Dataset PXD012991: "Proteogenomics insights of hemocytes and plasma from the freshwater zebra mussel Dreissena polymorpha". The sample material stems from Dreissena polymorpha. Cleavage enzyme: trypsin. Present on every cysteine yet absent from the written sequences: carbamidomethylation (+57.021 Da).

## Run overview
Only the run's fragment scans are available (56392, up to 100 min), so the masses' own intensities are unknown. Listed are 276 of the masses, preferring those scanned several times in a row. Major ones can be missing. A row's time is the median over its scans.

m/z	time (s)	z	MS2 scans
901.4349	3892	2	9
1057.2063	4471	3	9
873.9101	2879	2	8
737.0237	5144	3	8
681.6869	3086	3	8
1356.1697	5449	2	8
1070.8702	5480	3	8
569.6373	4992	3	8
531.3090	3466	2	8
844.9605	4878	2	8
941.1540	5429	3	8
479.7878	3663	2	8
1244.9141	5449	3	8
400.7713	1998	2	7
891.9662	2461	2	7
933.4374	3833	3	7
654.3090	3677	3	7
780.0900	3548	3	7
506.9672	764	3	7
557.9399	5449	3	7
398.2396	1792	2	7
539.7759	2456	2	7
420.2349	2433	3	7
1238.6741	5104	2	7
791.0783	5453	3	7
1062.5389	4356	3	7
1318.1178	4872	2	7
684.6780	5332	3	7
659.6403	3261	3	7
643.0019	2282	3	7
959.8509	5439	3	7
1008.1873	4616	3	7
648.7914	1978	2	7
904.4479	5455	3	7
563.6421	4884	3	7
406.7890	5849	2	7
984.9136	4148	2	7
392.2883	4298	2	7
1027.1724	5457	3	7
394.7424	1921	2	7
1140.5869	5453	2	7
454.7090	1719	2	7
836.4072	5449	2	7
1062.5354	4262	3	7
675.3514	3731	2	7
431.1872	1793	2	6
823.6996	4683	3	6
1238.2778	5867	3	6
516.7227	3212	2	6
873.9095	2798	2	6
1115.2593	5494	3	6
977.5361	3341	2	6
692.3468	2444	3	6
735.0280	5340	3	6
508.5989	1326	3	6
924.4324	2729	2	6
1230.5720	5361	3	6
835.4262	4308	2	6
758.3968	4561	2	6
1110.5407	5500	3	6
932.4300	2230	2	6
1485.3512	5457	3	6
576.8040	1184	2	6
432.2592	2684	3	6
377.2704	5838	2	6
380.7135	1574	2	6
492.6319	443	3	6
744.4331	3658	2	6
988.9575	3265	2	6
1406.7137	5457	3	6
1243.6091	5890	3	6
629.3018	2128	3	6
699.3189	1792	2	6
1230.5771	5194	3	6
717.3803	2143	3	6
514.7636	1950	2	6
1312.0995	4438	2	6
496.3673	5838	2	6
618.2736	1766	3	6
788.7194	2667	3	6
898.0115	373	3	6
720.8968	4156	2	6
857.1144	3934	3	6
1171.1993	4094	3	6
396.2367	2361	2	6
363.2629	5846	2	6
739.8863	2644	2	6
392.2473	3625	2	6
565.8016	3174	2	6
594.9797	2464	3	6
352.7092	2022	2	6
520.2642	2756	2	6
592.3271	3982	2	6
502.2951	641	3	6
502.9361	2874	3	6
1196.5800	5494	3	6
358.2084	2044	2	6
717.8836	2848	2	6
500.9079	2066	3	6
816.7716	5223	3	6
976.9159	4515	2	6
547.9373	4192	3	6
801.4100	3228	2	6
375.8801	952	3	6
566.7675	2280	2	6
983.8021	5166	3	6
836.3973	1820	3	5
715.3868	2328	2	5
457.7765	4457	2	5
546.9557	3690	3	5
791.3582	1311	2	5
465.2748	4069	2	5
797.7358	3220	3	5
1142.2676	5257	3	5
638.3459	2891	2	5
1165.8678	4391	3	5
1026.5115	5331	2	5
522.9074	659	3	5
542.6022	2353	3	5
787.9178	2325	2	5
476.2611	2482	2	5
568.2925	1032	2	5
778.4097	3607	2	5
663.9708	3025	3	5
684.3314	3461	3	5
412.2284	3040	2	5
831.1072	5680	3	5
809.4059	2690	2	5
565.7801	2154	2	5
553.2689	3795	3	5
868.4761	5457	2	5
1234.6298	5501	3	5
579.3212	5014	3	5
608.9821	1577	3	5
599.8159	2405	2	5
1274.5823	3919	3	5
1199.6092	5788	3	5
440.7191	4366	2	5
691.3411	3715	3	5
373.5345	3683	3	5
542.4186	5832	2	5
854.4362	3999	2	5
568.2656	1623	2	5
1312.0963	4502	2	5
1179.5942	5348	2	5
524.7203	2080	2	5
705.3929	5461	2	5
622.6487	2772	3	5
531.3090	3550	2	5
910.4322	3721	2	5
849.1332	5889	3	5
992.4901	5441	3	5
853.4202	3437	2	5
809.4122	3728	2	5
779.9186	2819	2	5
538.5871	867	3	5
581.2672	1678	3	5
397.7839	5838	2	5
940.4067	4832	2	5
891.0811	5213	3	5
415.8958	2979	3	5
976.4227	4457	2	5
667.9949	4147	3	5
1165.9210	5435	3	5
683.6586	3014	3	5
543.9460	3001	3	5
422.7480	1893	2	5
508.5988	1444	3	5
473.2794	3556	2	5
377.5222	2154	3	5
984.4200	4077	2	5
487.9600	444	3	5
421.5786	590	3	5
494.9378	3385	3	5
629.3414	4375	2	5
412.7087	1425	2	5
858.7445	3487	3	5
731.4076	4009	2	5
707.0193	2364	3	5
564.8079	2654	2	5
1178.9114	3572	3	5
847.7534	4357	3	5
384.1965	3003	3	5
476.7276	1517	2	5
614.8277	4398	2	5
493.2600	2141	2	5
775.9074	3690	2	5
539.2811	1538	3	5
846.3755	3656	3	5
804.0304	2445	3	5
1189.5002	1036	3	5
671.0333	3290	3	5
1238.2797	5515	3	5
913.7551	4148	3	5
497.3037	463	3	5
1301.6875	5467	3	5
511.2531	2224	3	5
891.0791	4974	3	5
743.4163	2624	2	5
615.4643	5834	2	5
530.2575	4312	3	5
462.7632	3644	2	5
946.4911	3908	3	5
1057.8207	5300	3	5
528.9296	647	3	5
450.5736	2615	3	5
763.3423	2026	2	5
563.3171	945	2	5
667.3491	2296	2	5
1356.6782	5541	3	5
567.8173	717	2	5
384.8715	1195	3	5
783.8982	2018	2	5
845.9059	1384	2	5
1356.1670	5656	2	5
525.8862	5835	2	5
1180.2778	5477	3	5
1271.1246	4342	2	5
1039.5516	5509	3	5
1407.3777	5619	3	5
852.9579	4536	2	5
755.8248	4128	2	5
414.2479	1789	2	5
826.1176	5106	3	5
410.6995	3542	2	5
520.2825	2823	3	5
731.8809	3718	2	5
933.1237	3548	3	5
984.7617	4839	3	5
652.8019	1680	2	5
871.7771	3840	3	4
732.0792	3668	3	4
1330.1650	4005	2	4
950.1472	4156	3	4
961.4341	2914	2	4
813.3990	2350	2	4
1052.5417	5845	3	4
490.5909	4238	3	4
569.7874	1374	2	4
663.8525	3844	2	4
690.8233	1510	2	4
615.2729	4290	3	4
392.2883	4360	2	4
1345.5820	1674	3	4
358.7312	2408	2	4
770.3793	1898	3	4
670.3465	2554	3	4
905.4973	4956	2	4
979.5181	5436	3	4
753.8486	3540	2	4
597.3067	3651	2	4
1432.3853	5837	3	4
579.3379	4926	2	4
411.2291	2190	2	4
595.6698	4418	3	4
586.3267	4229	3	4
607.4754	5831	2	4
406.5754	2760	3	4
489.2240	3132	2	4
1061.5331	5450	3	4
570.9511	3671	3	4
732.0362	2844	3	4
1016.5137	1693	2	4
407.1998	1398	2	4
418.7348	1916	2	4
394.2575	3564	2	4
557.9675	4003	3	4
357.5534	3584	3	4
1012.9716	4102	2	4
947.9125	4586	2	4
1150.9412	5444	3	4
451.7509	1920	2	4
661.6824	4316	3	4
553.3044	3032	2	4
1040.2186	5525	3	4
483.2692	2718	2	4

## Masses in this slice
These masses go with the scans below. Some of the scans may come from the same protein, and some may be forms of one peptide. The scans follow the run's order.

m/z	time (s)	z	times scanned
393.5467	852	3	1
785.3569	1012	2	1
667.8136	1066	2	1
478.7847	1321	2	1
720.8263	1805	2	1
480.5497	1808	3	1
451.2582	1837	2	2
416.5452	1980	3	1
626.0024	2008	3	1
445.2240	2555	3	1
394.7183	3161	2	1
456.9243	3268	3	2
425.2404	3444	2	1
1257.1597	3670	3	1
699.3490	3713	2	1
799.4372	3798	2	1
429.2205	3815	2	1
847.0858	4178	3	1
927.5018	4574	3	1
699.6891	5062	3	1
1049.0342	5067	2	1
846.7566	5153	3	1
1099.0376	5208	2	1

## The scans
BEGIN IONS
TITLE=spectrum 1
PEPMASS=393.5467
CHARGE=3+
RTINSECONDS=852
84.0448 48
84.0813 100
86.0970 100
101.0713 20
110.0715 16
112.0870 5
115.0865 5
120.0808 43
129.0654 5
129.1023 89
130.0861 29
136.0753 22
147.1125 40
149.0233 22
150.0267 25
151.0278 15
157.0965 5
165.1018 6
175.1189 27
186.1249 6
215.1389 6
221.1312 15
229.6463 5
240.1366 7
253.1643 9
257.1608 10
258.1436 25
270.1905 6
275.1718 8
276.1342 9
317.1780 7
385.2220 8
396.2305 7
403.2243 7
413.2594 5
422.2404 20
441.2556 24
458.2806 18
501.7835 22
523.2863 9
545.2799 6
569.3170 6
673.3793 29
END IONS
Labelled peaks:
84.0448	imm Q-17
84.0813	imm K-17
86.0970	imm L/I
101.0713	imm Q
112.0870	imm R-17
120.0808	imm F
129.1023	y1-18
130.0861	y1-17
147.1125	y1
221.1312	b4^2
253.1643	b2-17
257.1608	y2-18
258.1436	y2-17
270.1905	b2
275.1718	y2
413.2594	a4
422.2404	y3
441.2556	b4
523.2863	y4
569.3170	b5
Rank 1: LRGNQSTFQK
Certainty: 99%
From: FUN14 domain-containing protein 1 (DPMN_135017, A0A9D4FXA8)

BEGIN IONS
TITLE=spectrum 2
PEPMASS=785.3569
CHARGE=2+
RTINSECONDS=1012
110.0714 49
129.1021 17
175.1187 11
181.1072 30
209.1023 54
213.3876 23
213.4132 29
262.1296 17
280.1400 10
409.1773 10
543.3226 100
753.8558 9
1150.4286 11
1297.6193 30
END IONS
Labelled peaks:
110.0714	imm H
175.1187	y1
181.1072	a2
209.1023	b2
262.1296	b3-18
280.1400	b3
409.1773	b4
543.3226	y5
Rank 1: HAAEQNNM(ox)DPSIAR
Certainty: 90%
From: Exocyst complex component (DPMN_167093, A0A9D4IY01)

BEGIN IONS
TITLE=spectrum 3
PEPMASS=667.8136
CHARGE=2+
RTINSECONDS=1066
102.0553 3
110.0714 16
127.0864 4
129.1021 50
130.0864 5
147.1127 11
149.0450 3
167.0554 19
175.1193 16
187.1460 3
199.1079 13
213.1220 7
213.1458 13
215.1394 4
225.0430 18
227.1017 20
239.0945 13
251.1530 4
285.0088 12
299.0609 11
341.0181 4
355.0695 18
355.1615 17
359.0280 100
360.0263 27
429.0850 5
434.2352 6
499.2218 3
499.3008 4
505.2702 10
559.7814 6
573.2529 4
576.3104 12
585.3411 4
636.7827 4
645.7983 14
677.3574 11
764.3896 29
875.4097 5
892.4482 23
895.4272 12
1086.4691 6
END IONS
Labelled peaks:
102.0553	a1
175.1193	y1
355.1615	int. PEQ
434.2352	y4
505.2702	y5
559.7814	y11^2
576.3104	y6
677.3574	y7
764.3896	y8
892.4482	y9
Rank 1: ESPEQSTAATASR
Certainty: 99%
From: Ubiquitin carboxyl-terminal hydrolase 14 (DPMN_040249, A0A9D4CWC0)

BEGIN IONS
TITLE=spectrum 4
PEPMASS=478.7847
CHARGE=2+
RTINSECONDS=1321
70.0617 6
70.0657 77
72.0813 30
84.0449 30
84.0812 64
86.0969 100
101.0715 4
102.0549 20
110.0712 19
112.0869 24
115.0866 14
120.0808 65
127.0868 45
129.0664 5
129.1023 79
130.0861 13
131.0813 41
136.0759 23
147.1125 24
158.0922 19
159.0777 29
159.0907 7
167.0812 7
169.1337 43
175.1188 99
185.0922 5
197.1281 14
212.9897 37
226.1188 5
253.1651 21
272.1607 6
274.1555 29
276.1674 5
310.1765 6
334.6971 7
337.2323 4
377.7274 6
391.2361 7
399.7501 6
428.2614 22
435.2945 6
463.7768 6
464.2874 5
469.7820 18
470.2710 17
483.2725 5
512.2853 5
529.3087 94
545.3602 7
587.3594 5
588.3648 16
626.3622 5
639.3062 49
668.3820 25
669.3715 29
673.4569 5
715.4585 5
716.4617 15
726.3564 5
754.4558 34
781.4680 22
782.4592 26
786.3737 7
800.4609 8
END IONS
Labelled peaks:
70.0657	imm P
86.0969	imm L/I
112.0869	imm R-17
131.0813	a2
158.0922	y1-17
159.0777	b2
167.0812	int. PS-18
175.1188	y1
185.0922	int. PS
272.1607	b3
334.6971	y6-17^2
391.2361	y7-17^2
399.7501	y7^2
428.2614	b4
469.7820	p-18^2
470.2710	p-17^2
512.2853	y5-17
529.3087	y5
668.3820	y6-17
669.3715	b7
754.4558	a8
781.4680	y7-17
782.4592	b8
Rank 1: SALRPSGLR
Certainty: 65%
Other candidates: another sequence or form (confidence 35%)
From: Serine hydroxymethyltransferase (DPMN_026357, A0A9D4RE75), if the peptide is right

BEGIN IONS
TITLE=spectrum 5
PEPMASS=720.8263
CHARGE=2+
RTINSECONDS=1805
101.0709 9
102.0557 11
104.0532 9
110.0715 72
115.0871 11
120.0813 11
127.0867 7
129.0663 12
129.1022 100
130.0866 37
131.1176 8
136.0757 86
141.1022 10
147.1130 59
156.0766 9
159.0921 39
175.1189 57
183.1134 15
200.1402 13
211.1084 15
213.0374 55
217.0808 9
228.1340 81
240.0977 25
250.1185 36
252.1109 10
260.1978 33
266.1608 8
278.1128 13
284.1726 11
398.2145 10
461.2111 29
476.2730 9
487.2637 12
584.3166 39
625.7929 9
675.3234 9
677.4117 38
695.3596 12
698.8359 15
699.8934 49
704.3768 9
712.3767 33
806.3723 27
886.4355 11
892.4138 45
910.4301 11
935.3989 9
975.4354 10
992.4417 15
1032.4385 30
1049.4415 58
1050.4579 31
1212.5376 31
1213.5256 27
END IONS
Labelled peaks:
102.0557	imm E
104.0532	imm M
110.0715	imm H
129.1022	y1-18
130.0866	y1-17
136.0757	imm Y
147.1130	y1
200.1402	a2
211.1084	b2-17
228.1340	b2
266.1608	y2-18
278.1128	int. YGG
284.1726	y2
398.2145	y3
675.3234	y5
806.3723	y6
935.3989	y7
992.4417	y8
1049.4415	y9
Rank 1: INYGGEMNYNHK with an M+1 precursor
Certainty: 99%
From: Beta-galactosidase (DPMN_117301, A0A9D4KPL6)

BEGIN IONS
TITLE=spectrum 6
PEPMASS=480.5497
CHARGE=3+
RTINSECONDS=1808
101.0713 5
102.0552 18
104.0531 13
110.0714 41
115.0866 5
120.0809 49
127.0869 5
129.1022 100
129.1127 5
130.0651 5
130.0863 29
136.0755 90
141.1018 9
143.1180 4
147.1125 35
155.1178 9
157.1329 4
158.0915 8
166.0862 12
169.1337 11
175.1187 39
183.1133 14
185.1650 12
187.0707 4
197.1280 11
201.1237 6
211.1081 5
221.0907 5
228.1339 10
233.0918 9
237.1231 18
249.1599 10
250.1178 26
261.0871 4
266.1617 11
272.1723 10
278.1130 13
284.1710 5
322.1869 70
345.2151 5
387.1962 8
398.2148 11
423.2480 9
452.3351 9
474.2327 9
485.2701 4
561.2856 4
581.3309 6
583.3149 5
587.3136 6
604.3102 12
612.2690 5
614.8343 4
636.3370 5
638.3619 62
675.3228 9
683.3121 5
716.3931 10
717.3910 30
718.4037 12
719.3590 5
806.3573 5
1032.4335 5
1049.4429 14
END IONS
Labelled peaks:
102.0552	imm E
104.0531	imm M
110.0714	imm H
129.1022	y1-18
130.0863	y1-17
136.0755	imm Y
147.1125	y1
211.1081	b2-17
228.1339	b2
266.1617	y2-18
278.1130	int. YGG
284.1710	y2
398.2148	y3
561.2856	y4
675.3228	y5
806.3573	y6
1049.4429	y9
Rank 1: INYGGEMNYNHK
Certainty: 99%
From: Beta-galactosidase (DPMN_117301, A0A9D4KPL6)

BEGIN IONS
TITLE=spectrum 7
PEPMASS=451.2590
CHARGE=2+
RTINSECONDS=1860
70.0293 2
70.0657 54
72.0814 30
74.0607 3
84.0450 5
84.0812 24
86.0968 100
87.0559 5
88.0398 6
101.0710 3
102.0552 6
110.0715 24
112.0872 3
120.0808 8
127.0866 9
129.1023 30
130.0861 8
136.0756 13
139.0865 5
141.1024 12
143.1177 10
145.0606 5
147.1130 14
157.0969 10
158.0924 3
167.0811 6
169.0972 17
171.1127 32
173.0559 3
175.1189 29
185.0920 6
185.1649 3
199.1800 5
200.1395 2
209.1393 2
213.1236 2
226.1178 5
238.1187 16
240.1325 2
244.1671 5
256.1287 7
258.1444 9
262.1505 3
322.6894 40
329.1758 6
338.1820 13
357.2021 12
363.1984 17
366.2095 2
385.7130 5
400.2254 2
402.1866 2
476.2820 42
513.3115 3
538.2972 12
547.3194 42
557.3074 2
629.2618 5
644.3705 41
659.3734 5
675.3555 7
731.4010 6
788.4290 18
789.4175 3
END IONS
Labelled peaks:
70.0657	imm P
74.0607	imm T
86.0968	imm L/I
112.0872	imm R-17
141.1024	int. PA-28
143.1177	a2
145.0606	int. GS
157.0969	int. SP-28
158.0924	y1-17
167.0811	int. SP-18
169.0972	int. PA
171.1127	b2
175.1189	y1
185.0920	int. SP
238.1187	int. SPA-18
240.1325	b3-18
256.1287	int. SPA
258.1444	b3
262.1505	y2
322.6894	y6^2
357.2021	y7-18^2
363.1984	y3
366.2095	y7^2
385.7130	y8-18^2
476.2820	y4
547.3194	y5
644.3705	y6
731.4010	y7
788.4290	y8
Rank 1: LGSPALTSR
Certainty: 50%
Other candidates: IGSPALTSR (confidence 50%)
Leucine and isoleucine cannot be told apart here.
From: Serine hydroxymethyltransferase (DPMN_026357, A0A9D4RE75)

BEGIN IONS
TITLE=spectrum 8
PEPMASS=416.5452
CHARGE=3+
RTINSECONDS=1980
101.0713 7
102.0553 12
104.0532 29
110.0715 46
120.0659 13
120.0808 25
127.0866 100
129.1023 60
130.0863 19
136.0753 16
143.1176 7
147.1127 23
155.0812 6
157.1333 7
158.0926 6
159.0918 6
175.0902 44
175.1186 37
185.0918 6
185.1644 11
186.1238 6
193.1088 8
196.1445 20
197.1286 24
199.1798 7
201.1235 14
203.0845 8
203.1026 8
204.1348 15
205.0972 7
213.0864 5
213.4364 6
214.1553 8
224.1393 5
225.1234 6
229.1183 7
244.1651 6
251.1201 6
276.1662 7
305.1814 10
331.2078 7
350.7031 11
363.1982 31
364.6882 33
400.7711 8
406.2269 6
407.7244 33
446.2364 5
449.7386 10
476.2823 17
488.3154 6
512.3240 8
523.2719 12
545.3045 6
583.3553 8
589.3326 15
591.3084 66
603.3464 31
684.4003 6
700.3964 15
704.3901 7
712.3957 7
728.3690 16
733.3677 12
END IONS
Labelled peaks:
101.0713	imm Q
104.0532	imm M
110.0715	imm H
120.0808	imm F
129.1023	y1-18
130.0863	y1-17
147.1127	y1
175.0902	a2
186.1238	y2-18
203.0845	b2
204.1348	y2
305.1814	y3
364.6882	y7^2
406.2269	y4
449.7386	y9^2
523.2719	y10^2
591.3084	y6
728.3690	y7
Rank 1: AMFGLHGQTTGK
Certainty: 99%
From: small monomeric GTPase (DPMN_032545, A0A9D4M4X2)

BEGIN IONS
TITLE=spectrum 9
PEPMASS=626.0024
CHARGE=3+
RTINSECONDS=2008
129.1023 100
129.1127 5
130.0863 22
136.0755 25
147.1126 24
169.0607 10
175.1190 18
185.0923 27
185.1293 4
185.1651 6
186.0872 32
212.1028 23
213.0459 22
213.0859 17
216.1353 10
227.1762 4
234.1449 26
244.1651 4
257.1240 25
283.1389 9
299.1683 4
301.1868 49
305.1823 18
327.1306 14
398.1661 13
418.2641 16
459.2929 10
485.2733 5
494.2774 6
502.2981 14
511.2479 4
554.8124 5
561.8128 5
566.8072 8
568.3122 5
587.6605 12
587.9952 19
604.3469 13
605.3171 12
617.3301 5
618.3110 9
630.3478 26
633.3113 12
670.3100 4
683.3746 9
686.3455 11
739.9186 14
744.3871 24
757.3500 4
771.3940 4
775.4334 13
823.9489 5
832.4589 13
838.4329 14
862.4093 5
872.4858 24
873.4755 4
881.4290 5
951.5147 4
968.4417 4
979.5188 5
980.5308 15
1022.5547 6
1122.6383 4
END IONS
Labelled peaks:
129.1023	y1-18
130.0863	y1-17
147.1126	y1
185.0923	a2
213.0859	b2
216.1353	y2-18
234.1449	y2
283.1389	int. PNA
299.1683	int. NAL
305.1823	y3
327.1306	b3
398.1661	b4
418.2641	y4
511.2479	b5
561.8128	y10^2
566.8072	b10^2
587.6605	y16^3
587.9952	y16^3 iso1
630.3478	y6
683.3746	y12^2
739.9186	y13^2
744.3871	y7
775.4334	y14^2
823.9489	y15-17^2
832.4589	y15^2
872.4858	y8
1122.6383	y10
Rank 1: DPNALKDHLKNPDIASK
Certainty: 99%
From: Stress-induced-phosphoprotein 1 (DPMN_087731, A0A9D4KSW9)

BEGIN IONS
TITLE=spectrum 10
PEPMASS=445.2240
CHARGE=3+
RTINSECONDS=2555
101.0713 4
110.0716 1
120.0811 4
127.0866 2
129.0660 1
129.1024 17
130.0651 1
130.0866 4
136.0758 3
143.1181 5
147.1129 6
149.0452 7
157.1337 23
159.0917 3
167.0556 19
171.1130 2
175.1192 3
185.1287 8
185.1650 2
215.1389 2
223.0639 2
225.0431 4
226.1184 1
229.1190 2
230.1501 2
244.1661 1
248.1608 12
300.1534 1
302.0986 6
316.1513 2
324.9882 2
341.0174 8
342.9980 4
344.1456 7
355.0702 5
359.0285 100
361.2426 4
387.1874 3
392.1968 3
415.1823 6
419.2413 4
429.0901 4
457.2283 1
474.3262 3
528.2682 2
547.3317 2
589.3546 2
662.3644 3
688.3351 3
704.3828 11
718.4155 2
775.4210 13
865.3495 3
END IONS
Labelled peaks:
101.0713	a2
129.0660	b2
129.1024	y1-18
130.0866	y1-17
147.1129	y1
159.0917	imm W
392.1968	y4
865.3495	y8
Rank 1: GAVLKDDGWGGMK
Certainty: 90%
From: Ubiquitin carboxyl-terminal hydrolase 14 (DPMN_040249, A0A9D4CWC0)

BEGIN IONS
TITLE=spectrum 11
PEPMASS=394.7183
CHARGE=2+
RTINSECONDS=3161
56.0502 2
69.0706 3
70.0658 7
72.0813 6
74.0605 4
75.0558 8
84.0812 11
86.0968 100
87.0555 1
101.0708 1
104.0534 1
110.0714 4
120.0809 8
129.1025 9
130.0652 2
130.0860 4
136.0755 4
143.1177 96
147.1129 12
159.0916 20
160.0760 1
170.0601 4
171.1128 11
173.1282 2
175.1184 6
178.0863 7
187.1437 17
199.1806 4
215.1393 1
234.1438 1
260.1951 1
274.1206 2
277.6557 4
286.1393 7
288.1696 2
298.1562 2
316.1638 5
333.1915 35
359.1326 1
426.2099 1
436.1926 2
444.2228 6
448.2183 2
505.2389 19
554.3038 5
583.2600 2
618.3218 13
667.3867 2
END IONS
Labelled peaks:
84.0812	imm K-17
86.0968	imm L/I
129.1025	y1-18
130.0860	y1-17
143.1177	a2
147.1129	y1
159.0916	imm W
171.1128	b2
286.1393	int. IGD
316.1638	y2-17
333.1915	y2
359.1326	int. GDW
448.2183	y3
505.2389	y4
618.3218	y5
Rank 1: GIIGDWK
Certainty: 99%
From: Sulfotransferase domain-containing protein (DPMN_045921, A0A9D4I1T5)

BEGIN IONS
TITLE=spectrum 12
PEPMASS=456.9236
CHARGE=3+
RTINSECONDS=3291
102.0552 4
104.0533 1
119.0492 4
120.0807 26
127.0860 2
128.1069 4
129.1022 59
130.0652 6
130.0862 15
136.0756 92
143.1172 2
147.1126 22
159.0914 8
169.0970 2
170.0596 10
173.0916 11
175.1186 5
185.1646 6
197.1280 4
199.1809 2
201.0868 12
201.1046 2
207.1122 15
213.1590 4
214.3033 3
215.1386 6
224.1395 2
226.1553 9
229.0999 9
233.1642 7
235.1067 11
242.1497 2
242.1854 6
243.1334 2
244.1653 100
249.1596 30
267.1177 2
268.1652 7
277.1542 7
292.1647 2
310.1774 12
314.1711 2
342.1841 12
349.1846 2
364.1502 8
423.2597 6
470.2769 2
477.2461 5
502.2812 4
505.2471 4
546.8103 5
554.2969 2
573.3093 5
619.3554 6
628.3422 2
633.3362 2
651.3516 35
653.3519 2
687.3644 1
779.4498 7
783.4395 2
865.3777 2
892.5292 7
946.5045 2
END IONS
Labelled peaks:
102.0552	imm E
104.0533	imm M
129.1022	y1-18
130.0862	y1-17
136.0756	imm Y
147.1126	y1
249.1596	a2
277.1542	b2
292.1647	y2-18
310.1774	y2
314.1711	int. AEL
342.1841	int. PML
364.1502	int. YAE
423.2597	y3
470.2769	int. LKPM
502.2812	y8-18^2
505.2471	int. PMLY
546.8103	y9^2
554.2969	y4
628.3422	y10^2
651.3516	y5
779.4498	y6
892.5292	y7
946.5045	b8
Rank 1: LYAELKPMLYK
Certainty: 99%
From: Beta-galactosidase (DPMN_117301, A0A9D4KPL6)

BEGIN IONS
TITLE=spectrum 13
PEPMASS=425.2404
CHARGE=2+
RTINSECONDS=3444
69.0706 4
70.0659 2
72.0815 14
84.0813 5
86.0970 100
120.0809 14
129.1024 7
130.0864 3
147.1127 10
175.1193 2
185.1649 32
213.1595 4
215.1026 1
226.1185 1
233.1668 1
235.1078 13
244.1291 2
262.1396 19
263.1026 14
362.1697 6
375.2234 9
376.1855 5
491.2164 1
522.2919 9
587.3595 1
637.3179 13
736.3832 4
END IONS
Labelled peaks:
72.0815	imm V
84.0813	imm K-17
86.0970	imm L/I
120.0809	imm F
129.1024	y1-18
130.0864	y1-17
147.1127	y1
185.1649	a2
213.1595	b2
215.1026	int. VD
235.1078	int. DF-28
244.1291	y2-18
262.1396	y2
263.1026	int. DF
362.1697	int. VDF
375.2234	y3
376.1855	int. DFL
491.2164	int. DFLD
522.2919	y4
637.3179	y5
736.3832	y6
Rank 1: IVDFLDK
Certainty: 98%
From: Serine hydroxymethyltransferase (DPMN_026357, A0A9D4RE75)

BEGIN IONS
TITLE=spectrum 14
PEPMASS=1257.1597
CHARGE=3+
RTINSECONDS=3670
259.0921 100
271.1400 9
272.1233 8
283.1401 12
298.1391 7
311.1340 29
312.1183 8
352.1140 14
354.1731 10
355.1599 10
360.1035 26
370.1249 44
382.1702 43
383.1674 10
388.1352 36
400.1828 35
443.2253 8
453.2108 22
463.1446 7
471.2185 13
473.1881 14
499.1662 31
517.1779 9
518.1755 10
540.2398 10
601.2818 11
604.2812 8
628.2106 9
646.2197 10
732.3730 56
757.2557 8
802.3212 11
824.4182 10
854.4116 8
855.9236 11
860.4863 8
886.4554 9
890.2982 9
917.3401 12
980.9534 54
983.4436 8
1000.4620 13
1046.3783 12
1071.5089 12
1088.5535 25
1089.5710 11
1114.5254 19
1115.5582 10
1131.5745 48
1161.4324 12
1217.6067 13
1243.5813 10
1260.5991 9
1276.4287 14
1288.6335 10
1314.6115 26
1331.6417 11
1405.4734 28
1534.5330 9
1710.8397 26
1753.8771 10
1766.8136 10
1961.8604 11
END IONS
Labelled peaks: no ion series assigned
Rank 1: unassigned

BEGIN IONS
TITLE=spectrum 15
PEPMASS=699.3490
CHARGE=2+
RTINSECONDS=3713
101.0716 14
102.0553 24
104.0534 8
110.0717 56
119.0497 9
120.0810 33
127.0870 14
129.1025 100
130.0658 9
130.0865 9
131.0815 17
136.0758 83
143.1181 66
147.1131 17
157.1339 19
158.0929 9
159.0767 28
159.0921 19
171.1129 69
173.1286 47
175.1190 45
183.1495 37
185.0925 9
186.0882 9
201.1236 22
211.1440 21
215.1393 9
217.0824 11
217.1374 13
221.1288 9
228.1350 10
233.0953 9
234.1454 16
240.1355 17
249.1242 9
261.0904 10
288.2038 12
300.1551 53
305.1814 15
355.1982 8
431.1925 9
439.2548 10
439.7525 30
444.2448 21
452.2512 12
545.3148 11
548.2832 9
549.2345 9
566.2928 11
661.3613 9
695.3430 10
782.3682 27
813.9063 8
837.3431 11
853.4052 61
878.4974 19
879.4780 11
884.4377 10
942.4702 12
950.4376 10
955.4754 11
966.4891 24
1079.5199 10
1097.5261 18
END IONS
Labelled peaks:
102.0553	imm E
104.0534	imm M
120.0810	imm F
129.1025	y1-18
130.0865	y1-17
143.1181	a2
147.1131	y1
171.1129	b2
234.1454	y2
300.1551	b3
305.1814	y3
431.1925	b4
452.2512	y4
548.2832	y5-18
566.2928	y5
695.3430	y6
782.3682	y7
853.4052	y8
966.4891	y9
1079.5199	y10-18
1097.5261	y10
Rank 1: GLEMIASENFASK with an M+1 precursor
Certainty: 99%
From: Serine hydroxymethyltransferase (DPMN_026357, A0A9D4RE75)

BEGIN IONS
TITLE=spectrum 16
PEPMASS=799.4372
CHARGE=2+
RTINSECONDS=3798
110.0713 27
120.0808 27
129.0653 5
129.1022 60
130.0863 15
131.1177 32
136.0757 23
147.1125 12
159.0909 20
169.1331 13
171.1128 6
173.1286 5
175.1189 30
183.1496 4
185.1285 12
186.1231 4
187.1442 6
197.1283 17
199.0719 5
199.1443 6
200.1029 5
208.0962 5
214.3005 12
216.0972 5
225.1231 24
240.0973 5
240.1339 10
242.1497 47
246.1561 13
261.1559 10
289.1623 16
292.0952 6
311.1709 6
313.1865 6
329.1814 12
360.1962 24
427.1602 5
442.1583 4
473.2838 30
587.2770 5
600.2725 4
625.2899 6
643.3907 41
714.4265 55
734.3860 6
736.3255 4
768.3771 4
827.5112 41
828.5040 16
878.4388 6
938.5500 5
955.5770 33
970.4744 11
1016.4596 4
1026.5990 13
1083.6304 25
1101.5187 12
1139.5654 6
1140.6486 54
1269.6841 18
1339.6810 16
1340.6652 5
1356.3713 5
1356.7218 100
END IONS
Labelled peaks:
129.0653	int. GA
171.1128	int. GI
175.1189	y1
185.1285	int. LA
200.1029	int. AQ
216.0972	int. QS
225.1231	b2-17
242.1497	b2
289.1623	y3
311.1709	b3-18
313.1865	int. AQL
329.1814	b3
360.1962	y4
473.2838	y5
625.2899	b7-18
643.3907	y7
714.4265	y8
734.3860	y16-17^2
827.5112	y9
938.5500	y10-17
955.5770	y10
1026.5990	y11
1083.6304	y12
1140.6486	y13
1269.6841	y14
1356.7218	y15
Rank 1: LQSEGGAQLAGIIAGGR
Certainty: 99%
From: Uncharacterized protein (DPMN_148574, A0A9D4FC52)

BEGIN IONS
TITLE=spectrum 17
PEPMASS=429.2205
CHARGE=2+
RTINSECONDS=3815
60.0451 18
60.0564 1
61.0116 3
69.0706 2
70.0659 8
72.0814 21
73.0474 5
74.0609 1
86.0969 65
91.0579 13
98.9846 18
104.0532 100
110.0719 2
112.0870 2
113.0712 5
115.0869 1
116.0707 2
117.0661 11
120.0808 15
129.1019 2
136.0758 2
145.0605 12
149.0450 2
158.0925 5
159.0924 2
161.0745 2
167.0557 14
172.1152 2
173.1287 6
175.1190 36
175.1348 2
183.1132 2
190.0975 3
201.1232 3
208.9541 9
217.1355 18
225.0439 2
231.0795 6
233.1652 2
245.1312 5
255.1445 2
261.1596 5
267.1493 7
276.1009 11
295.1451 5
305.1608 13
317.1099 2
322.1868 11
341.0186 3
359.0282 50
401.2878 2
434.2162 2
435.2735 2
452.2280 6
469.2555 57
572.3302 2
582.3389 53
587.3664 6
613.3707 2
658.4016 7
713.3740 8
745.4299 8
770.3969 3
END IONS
Labelled peaks:
60.0451	a1
86.0969	imm L/I
104.0532	imm M
112.0870	imm R-17
117.0661	a2
120.0808	imm F
145.0605	b2
158.0925	y1-17
175.1190	y1
217.1355	int. MI-28
233.1652	int. IF-28
245.1312	int. MI
261.1596	int. IF
267.1493	int. FF-28
276.1009	b3
295.1451	int. FF
305.1608	y2-17
322.1868	y2
452.2280	y3-17
469.2555	y3
582.3389	y4
713.3740	y5
770.3969	y6
Rank 1: SGMIFFR
Certainty: 99%
From: Serine hydroxymethyltransferase (DPMN_026357, A0A9D4RE75)

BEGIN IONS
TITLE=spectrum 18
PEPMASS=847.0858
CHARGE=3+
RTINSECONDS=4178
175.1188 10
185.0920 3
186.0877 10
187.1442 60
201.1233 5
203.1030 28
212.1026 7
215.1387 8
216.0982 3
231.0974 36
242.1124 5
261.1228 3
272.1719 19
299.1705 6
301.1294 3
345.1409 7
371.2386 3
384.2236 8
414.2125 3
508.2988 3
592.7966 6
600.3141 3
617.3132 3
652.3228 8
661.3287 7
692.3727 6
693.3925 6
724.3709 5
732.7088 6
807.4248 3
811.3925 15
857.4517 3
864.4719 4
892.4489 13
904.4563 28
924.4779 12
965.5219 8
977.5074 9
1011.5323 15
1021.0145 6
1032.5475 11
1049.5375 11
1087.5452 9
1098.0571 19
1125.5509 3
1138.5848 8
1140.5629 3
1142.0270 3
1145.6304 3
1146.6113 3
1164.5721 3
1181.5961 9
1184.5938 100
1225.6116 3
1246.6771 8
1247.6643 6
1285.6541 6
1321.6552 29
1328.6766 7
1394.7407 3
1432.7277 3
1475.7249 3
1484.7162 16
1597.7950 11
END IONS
Labelled peaks:
175.1188	y1
201.1233	int. LS
203.1030	a2
212.1026	int. NP
231.0974	b2
242.1124	int. PGS
261.1228	int. PY
272.1719	y2
301.1294	int. YH
345.1409	b3
414.2125	int. LYH
592.7966	y10^2
652.3228	y11-18^2
661.3287	y11^2
724.3709	y6
811.3925	y7
892.4489	y15^2
924.4779	y8
977.5074	y17^2
1021.0145	y18^2
1049.5375	y19^2
1087.5452	y9
1098.0571	y20^2
1125.5509	b21-18^2
1184.5938	y10
1321.6552	y11
1484.7162	y12
1597.7950	y13
Rank 1: TENPGSGLSVLYHPYLSSTYTPR
Certainty: 99%
From: Uncharacterized protein (DPMN_063520, A0A9D4HK83)

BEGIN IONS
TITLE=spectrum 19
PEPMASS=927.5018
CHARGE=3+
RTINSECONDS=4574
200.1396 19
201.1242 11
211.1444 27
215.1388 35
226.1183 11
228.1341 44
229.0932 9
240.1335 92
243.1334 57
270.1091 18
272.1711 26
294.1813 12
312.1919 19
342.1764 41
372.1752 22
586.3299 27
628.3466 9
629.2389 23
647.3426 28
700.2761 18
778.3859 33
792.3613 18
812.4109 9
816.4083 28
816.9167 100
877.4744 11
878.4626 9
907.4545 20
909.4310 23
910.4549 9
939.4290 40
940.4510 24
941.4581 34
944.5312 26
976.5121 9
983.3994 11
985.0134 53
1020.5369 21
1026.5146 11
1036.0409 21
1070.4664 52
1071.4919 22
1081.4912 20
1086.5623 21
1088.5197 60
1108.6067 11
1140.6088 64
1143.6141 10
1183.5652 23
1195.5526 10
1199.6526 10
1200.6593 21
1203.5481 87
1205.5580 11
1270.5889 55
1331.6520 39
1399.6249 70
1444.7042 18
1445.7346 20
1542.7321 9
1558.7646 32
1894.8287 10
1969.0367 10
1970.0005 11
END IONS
Labelled peaks: no ion series assigned
Rank 1: no reliable match

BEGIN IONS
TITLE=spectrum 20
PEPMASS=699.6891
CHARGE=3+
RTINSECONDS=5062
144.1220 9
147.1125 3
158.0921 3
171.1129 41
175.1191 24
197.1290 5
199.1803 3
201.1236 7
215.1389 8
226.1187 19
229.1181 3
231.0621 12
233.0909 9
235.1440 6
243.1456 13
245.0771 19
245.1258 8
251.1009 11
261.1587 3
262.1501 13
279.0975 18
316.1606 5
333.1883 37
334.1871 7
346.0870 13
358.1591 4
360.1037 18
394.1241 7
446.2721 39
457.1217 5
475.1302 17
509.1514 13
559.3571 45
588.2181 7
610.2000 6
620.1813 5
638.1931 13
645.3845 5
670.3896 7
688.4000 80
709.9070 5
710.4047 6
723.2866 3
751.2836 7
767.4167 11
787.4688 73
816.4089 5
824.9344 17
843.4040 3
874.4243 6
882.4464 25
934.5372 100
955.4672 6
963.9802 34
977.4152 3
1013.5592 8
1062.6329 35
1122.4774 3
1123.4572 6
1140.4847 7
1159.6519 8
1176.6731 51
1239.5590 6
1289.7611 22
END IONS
Labelled peaks:
158.0921	y1-17
171.1129	b2
175.1191	y1
201.1236	int. VE-28
229.1181	int. VE
231.0621	int. DD
243.1456	int. NK
245.0771	int. DE
245.1258	y2-17
251.1009	int. YD-28
262.1501	y2
279.0975	int. YD
333.1883	y3
346.0870	int. DDD
358.1591	int. DEL
360.1037	int. DDE
394.1241	int. YDD
446.2721	y4
475.1302	int. DDDE
509.1514	int. YDDD
559.3571	y5
645.3845	y11^2
670.3896	y6-18
688.4000	y6
709.9070	y12^2
710.4047	y12^2 iso1
767.4167	y13^2
787.4688	y7
824.9344	y14^2
874.4243	b15-17^2
882.4464	y15^2
934.5372	y8
955.4672	y16-17^2
963.9802	y16^2
1062.6329	y9
1159.6519	y10-17
1176.6731	y10
1289.7611	y11
Rank 1: AVYDDDELNKFVELLASR
Certainty: 99%
From: Exocyst complex component (DPMN_167093, A0A9D4IY01)

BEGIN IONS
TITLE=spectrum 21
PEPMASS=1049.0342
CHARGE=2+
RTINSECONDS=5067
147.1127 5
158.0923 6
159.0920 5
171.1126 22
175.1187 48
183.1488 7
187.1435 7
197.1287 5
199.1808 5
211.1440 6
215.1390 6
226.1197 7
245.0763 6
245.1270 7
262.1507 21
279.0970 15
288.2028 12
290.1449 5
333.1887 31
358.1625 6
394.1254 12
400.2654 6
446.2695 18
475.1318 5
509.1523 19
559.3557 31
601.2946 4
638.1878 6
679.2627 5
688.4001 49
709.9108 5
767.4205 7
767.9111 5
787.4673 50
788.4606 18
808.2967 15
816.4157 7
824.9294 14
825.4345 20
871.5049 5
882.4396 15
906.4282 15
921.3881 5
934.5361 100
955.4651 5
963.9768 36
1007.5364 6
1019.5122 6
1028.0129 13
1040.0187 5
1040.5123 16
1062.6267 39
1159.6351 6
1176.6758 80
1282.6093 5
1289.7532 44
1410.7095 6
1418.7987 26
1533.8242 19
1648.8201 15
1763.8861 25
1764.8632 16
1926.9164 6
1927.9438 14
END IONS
Same neutral mass as scan 20, at another charge and at about the same time. Recurring here: that scan's y9, y10, y11, y12^2, y13^2, y14^2, y15^2 and y16^2.
Labelled peaks:
158.0923	y1-17
171.1126	b2
175.1187	y1
245.0763	int. DE
245.1270	y2-17
262.1507	y2
279.0970	int. YD
333.1887	y3
358.1625	int. DEL
394.1254	int. YDD
446.2695	y4
475.1318	int. DDDE
509.1523	int. YDDD
559.3557	y5
679.2627	b6
688.4001	y6
709.9108	y12^2
767.4205	y13^2
787.4673	y7
808.2967	b7
816.4157	y14-17^2
824.9294	y14^2
825.4345	y14^2 iso1
882.4396	y15^2
921.3881	b8
934.5361	y8
955.4651	y16-17^2
963.9768	y16^2
1040.0187	p-18^2
1040.5123	p-17^2
1062.6267	y9
1159.6351	y10-17
1176.6758	y10
1289.7532	y11
1418.7987	y12
1533.8242	y13
1763.8861	y15
1764.8632	b15
1926.9164	y16
Rank 1: AVYDDDELNKFVELLASR
Certainty: 99%
From: Exocyst complex component (DPMN_167093, A0A9D4IY01)

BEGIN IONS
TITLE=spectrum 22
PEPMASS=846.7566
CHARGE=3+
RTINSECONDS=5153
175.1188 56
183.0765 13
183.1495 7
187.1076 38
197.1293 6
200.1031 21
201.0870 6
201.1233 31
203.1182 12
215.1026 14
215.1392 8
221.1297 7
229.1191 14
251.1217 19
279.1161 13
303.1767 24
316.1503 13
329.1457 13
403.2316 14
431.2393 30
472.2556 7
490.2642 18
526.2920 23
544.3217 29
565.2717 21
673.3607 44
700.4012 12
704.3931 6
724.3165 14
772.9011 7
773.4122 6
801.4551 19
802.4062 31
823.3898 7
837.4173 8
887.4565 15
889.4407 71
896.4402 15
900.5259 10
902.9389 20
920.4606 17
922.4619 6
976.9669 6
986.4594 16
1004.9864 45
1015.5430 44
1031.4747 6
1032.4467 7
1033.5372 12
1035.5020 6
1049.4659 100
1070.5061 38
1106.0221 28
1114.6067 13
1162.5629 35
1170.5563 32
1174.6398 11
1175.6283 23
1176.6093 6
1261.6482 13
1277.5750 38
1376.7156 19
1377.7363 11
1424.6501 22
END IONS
Labelled peaks:
175.1188	y1
187.1076	a2
201.1233	int. LS
215.1026	b2
229.1191	int. LD
303.1767	y2
316.1503	int. SLD
431.2393	y3
472.2556	b4-18
490.2642	b4
544.3217	y4
673.3607	y5
700.4012	b6
802.4062	y6
889.4407	y7
900.5259	b8
1015.5430	b9
1031.4747	y8-18
1032.4467	y8-17
1049.4659	y8
1114.6067	b10
1162.5629	y9
1277.5750	y10
1376.7156	b12
1424.6501	y11
Rank 1: DVKFPLSLDVFDLCSEELQQR
Certainty: 99%
From: Ubiquitin carboxyl-terminal hydrolase 14 (DPMN_040249, A0A9D4CWC0)

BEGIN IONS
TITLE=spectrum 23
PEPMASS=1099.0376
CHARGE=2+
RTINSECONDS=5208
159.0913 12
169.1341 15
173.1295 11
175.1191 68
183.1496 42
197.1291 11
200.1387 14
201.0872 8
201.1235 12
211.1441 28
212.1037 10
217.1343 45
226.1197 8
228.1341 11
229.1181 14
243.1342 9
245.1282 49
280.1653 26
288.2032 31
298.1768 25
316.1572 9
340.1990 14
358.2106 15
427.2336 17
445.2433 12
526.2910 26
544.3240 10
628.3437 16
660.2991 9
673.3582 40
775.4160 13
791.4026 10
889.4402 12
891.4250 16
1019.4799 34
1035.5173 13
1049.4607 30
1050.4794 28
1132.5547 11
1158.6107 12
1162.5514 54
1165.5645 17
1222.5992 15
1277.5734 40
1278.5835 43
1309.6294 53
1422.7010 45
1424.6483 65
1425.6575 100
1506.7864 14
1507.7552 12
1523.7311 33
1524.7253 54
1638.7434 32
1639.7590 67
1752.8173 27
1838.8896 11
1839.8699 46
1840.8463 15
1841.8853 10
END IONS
Labelled peaks:
175.1191	y1
217.1343	a2
245.1282	b2
280.1653	int. PLS-18
298.1768	int. PLS
340.1990	b3-18
358.2106	b3
427.2336	b4-18
445.2433	b4
526.2910	int. PLSLD
544.3240	y4
673.3582	b6
889.4402	y7
1049.4607	y8
1162.5514	y9
1277.5734	y10
1278.5835	y10 iso1
1424.6483	y11
1425.6575	y11 iso1
1523.7311	b13
1524.7253	b13 iso1
1638.7434	y13
1639.7590	y13 iso1
1838.8896	y15
Rank 1: FPLSLDVFDLCSEELQQR with an M+1 precursor
Certainty: 99%
From: Ubiquitin carboxyl-terminal hydrolase 14 (DPMN_040249, A0A9D4CWC0)

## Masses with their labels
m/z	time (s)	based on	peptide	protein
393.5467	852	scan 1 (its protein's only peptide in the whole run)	LRGNQSTFQK	FUN14 domain-containing protein 1 (A0A9D4FXA8) (rests on one peptide)
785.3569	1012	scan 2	HAAEQNNM(ox)DPSIAR	Exocyst complex component (A0A9D4IY01)
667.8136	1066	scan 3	ESPEQSTAATASR	Ubiquitin carboxyl-terminal hydrolase 14 (A0A9D4CWC0)
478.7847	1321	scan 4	SALRPSGLR (uncertain)	Serine hydroxymethyltransferase (A0A9D4RE75), if the peptide is right
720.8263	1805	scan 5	INYGGEMNYNHK with an M+1 precursor	Beta-galactosidase (A0A9D4KPL6)
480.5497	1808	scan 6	INYGGEMNYNHK	Beta-galactosidase (A0A9D4KPL6)
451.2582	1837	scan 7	LGSPALTSR (I or L uncertain)	Serine hydroxymethyltransferase (A0A9D4RE75)
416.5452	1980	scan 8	AMFGLHGQTTGK	small monomeric GTPase (A0A9D4M4X2)
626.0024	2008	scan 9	DPNALKDHLKNPDIASK	Stress-induced-phosphoprotein 1 (A0A9D4KSW9)
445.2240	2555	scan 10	GAVLKDDGWGGMK	Ubiquitin carboxyl-terminal hydrolase 14 (A0A9D4CWC0)
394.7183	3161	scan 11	GIIGDWK	Sulfotransferase domain-containing protein (A0A9D4I1T5)
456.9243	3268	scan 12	LYAELKPMLYK	Beta-galactosidase (A0A9D4KPL6)
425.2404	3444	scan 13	IVDFLDK	Serine hydroxymethyltransferase (A0A9D4RE75)
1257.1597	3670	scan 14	unassigned	-
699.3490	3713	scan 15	GLEMIASENFASK with an M+1 precursor	Serine hydroxymethyltransferase (A0A9D4RE75)
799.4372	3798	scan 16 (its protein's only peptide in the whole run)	LQSEGGAQLAGIIAGGR	Uncharacterized protein (A0A9D4FC52) (rests on one peptide)
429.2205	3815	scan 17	SGMIFFR	Serine hydroxymethyltransferase (A0A9D4RE75)
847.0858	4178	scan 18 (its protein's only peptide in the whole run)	TENPGSGLSVLYHPYLSSTYTPR	Uncharacterized protein (A0A9D4HK83) (rests on one peptide)
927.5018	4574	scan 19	unassigned	-
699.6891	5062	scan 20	AVYDDDELNKFVELLASR	Exocyst complex component (A0A9D4IY01)
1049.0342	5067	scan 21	AVYDDDELNKFVELLASR	Exocyst complex component (A0A9D4IY01)
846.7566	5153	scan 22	DVKFPLSLDVFDLCSEELQQR	Ubiquitin carboxyl-terminal hydrolase 14 (A0A9D4CWC0)
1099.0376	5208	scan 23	FPLSLDVFDLCSEELQQR with an M+1 precursor	Ubiquitin carboxyl-terminal hydrolase 14 (A0A9D4CWC0)

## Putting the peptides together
- Scans 2, 20 and 21: 2 peptides of Exocyst complex component (DPMN_167093, A0A9D4IY01). These scans cover residues 60-77 and 244-257 of its 614 residues.
- Scans 3, 10, 22 and 23: 4 peptides of Ubiquitin carboxyl-terminal hydrolase 14 (DPMN_040249, A0A9D4CWC0). These scans cover residues 50-62, 220-232 and 341-361 of its 382 residues.
- Scans 5, 6 and 12: 2 peptides of Beta-galactosidase (DPMN_117301, A0A9D4KPL6). These scans cover residues 164-174 and 479-490 of its 665 residues.
- Scans 7, 13, 15 and 17: 4 peptides of Serine hydroxymethyltransferase (DPMN_026357, A0A9D4RE75). These scans cover residues 46-58, 263-269, 401-409 and 419-425 of its 480 residues. Scan 4 may belong here too.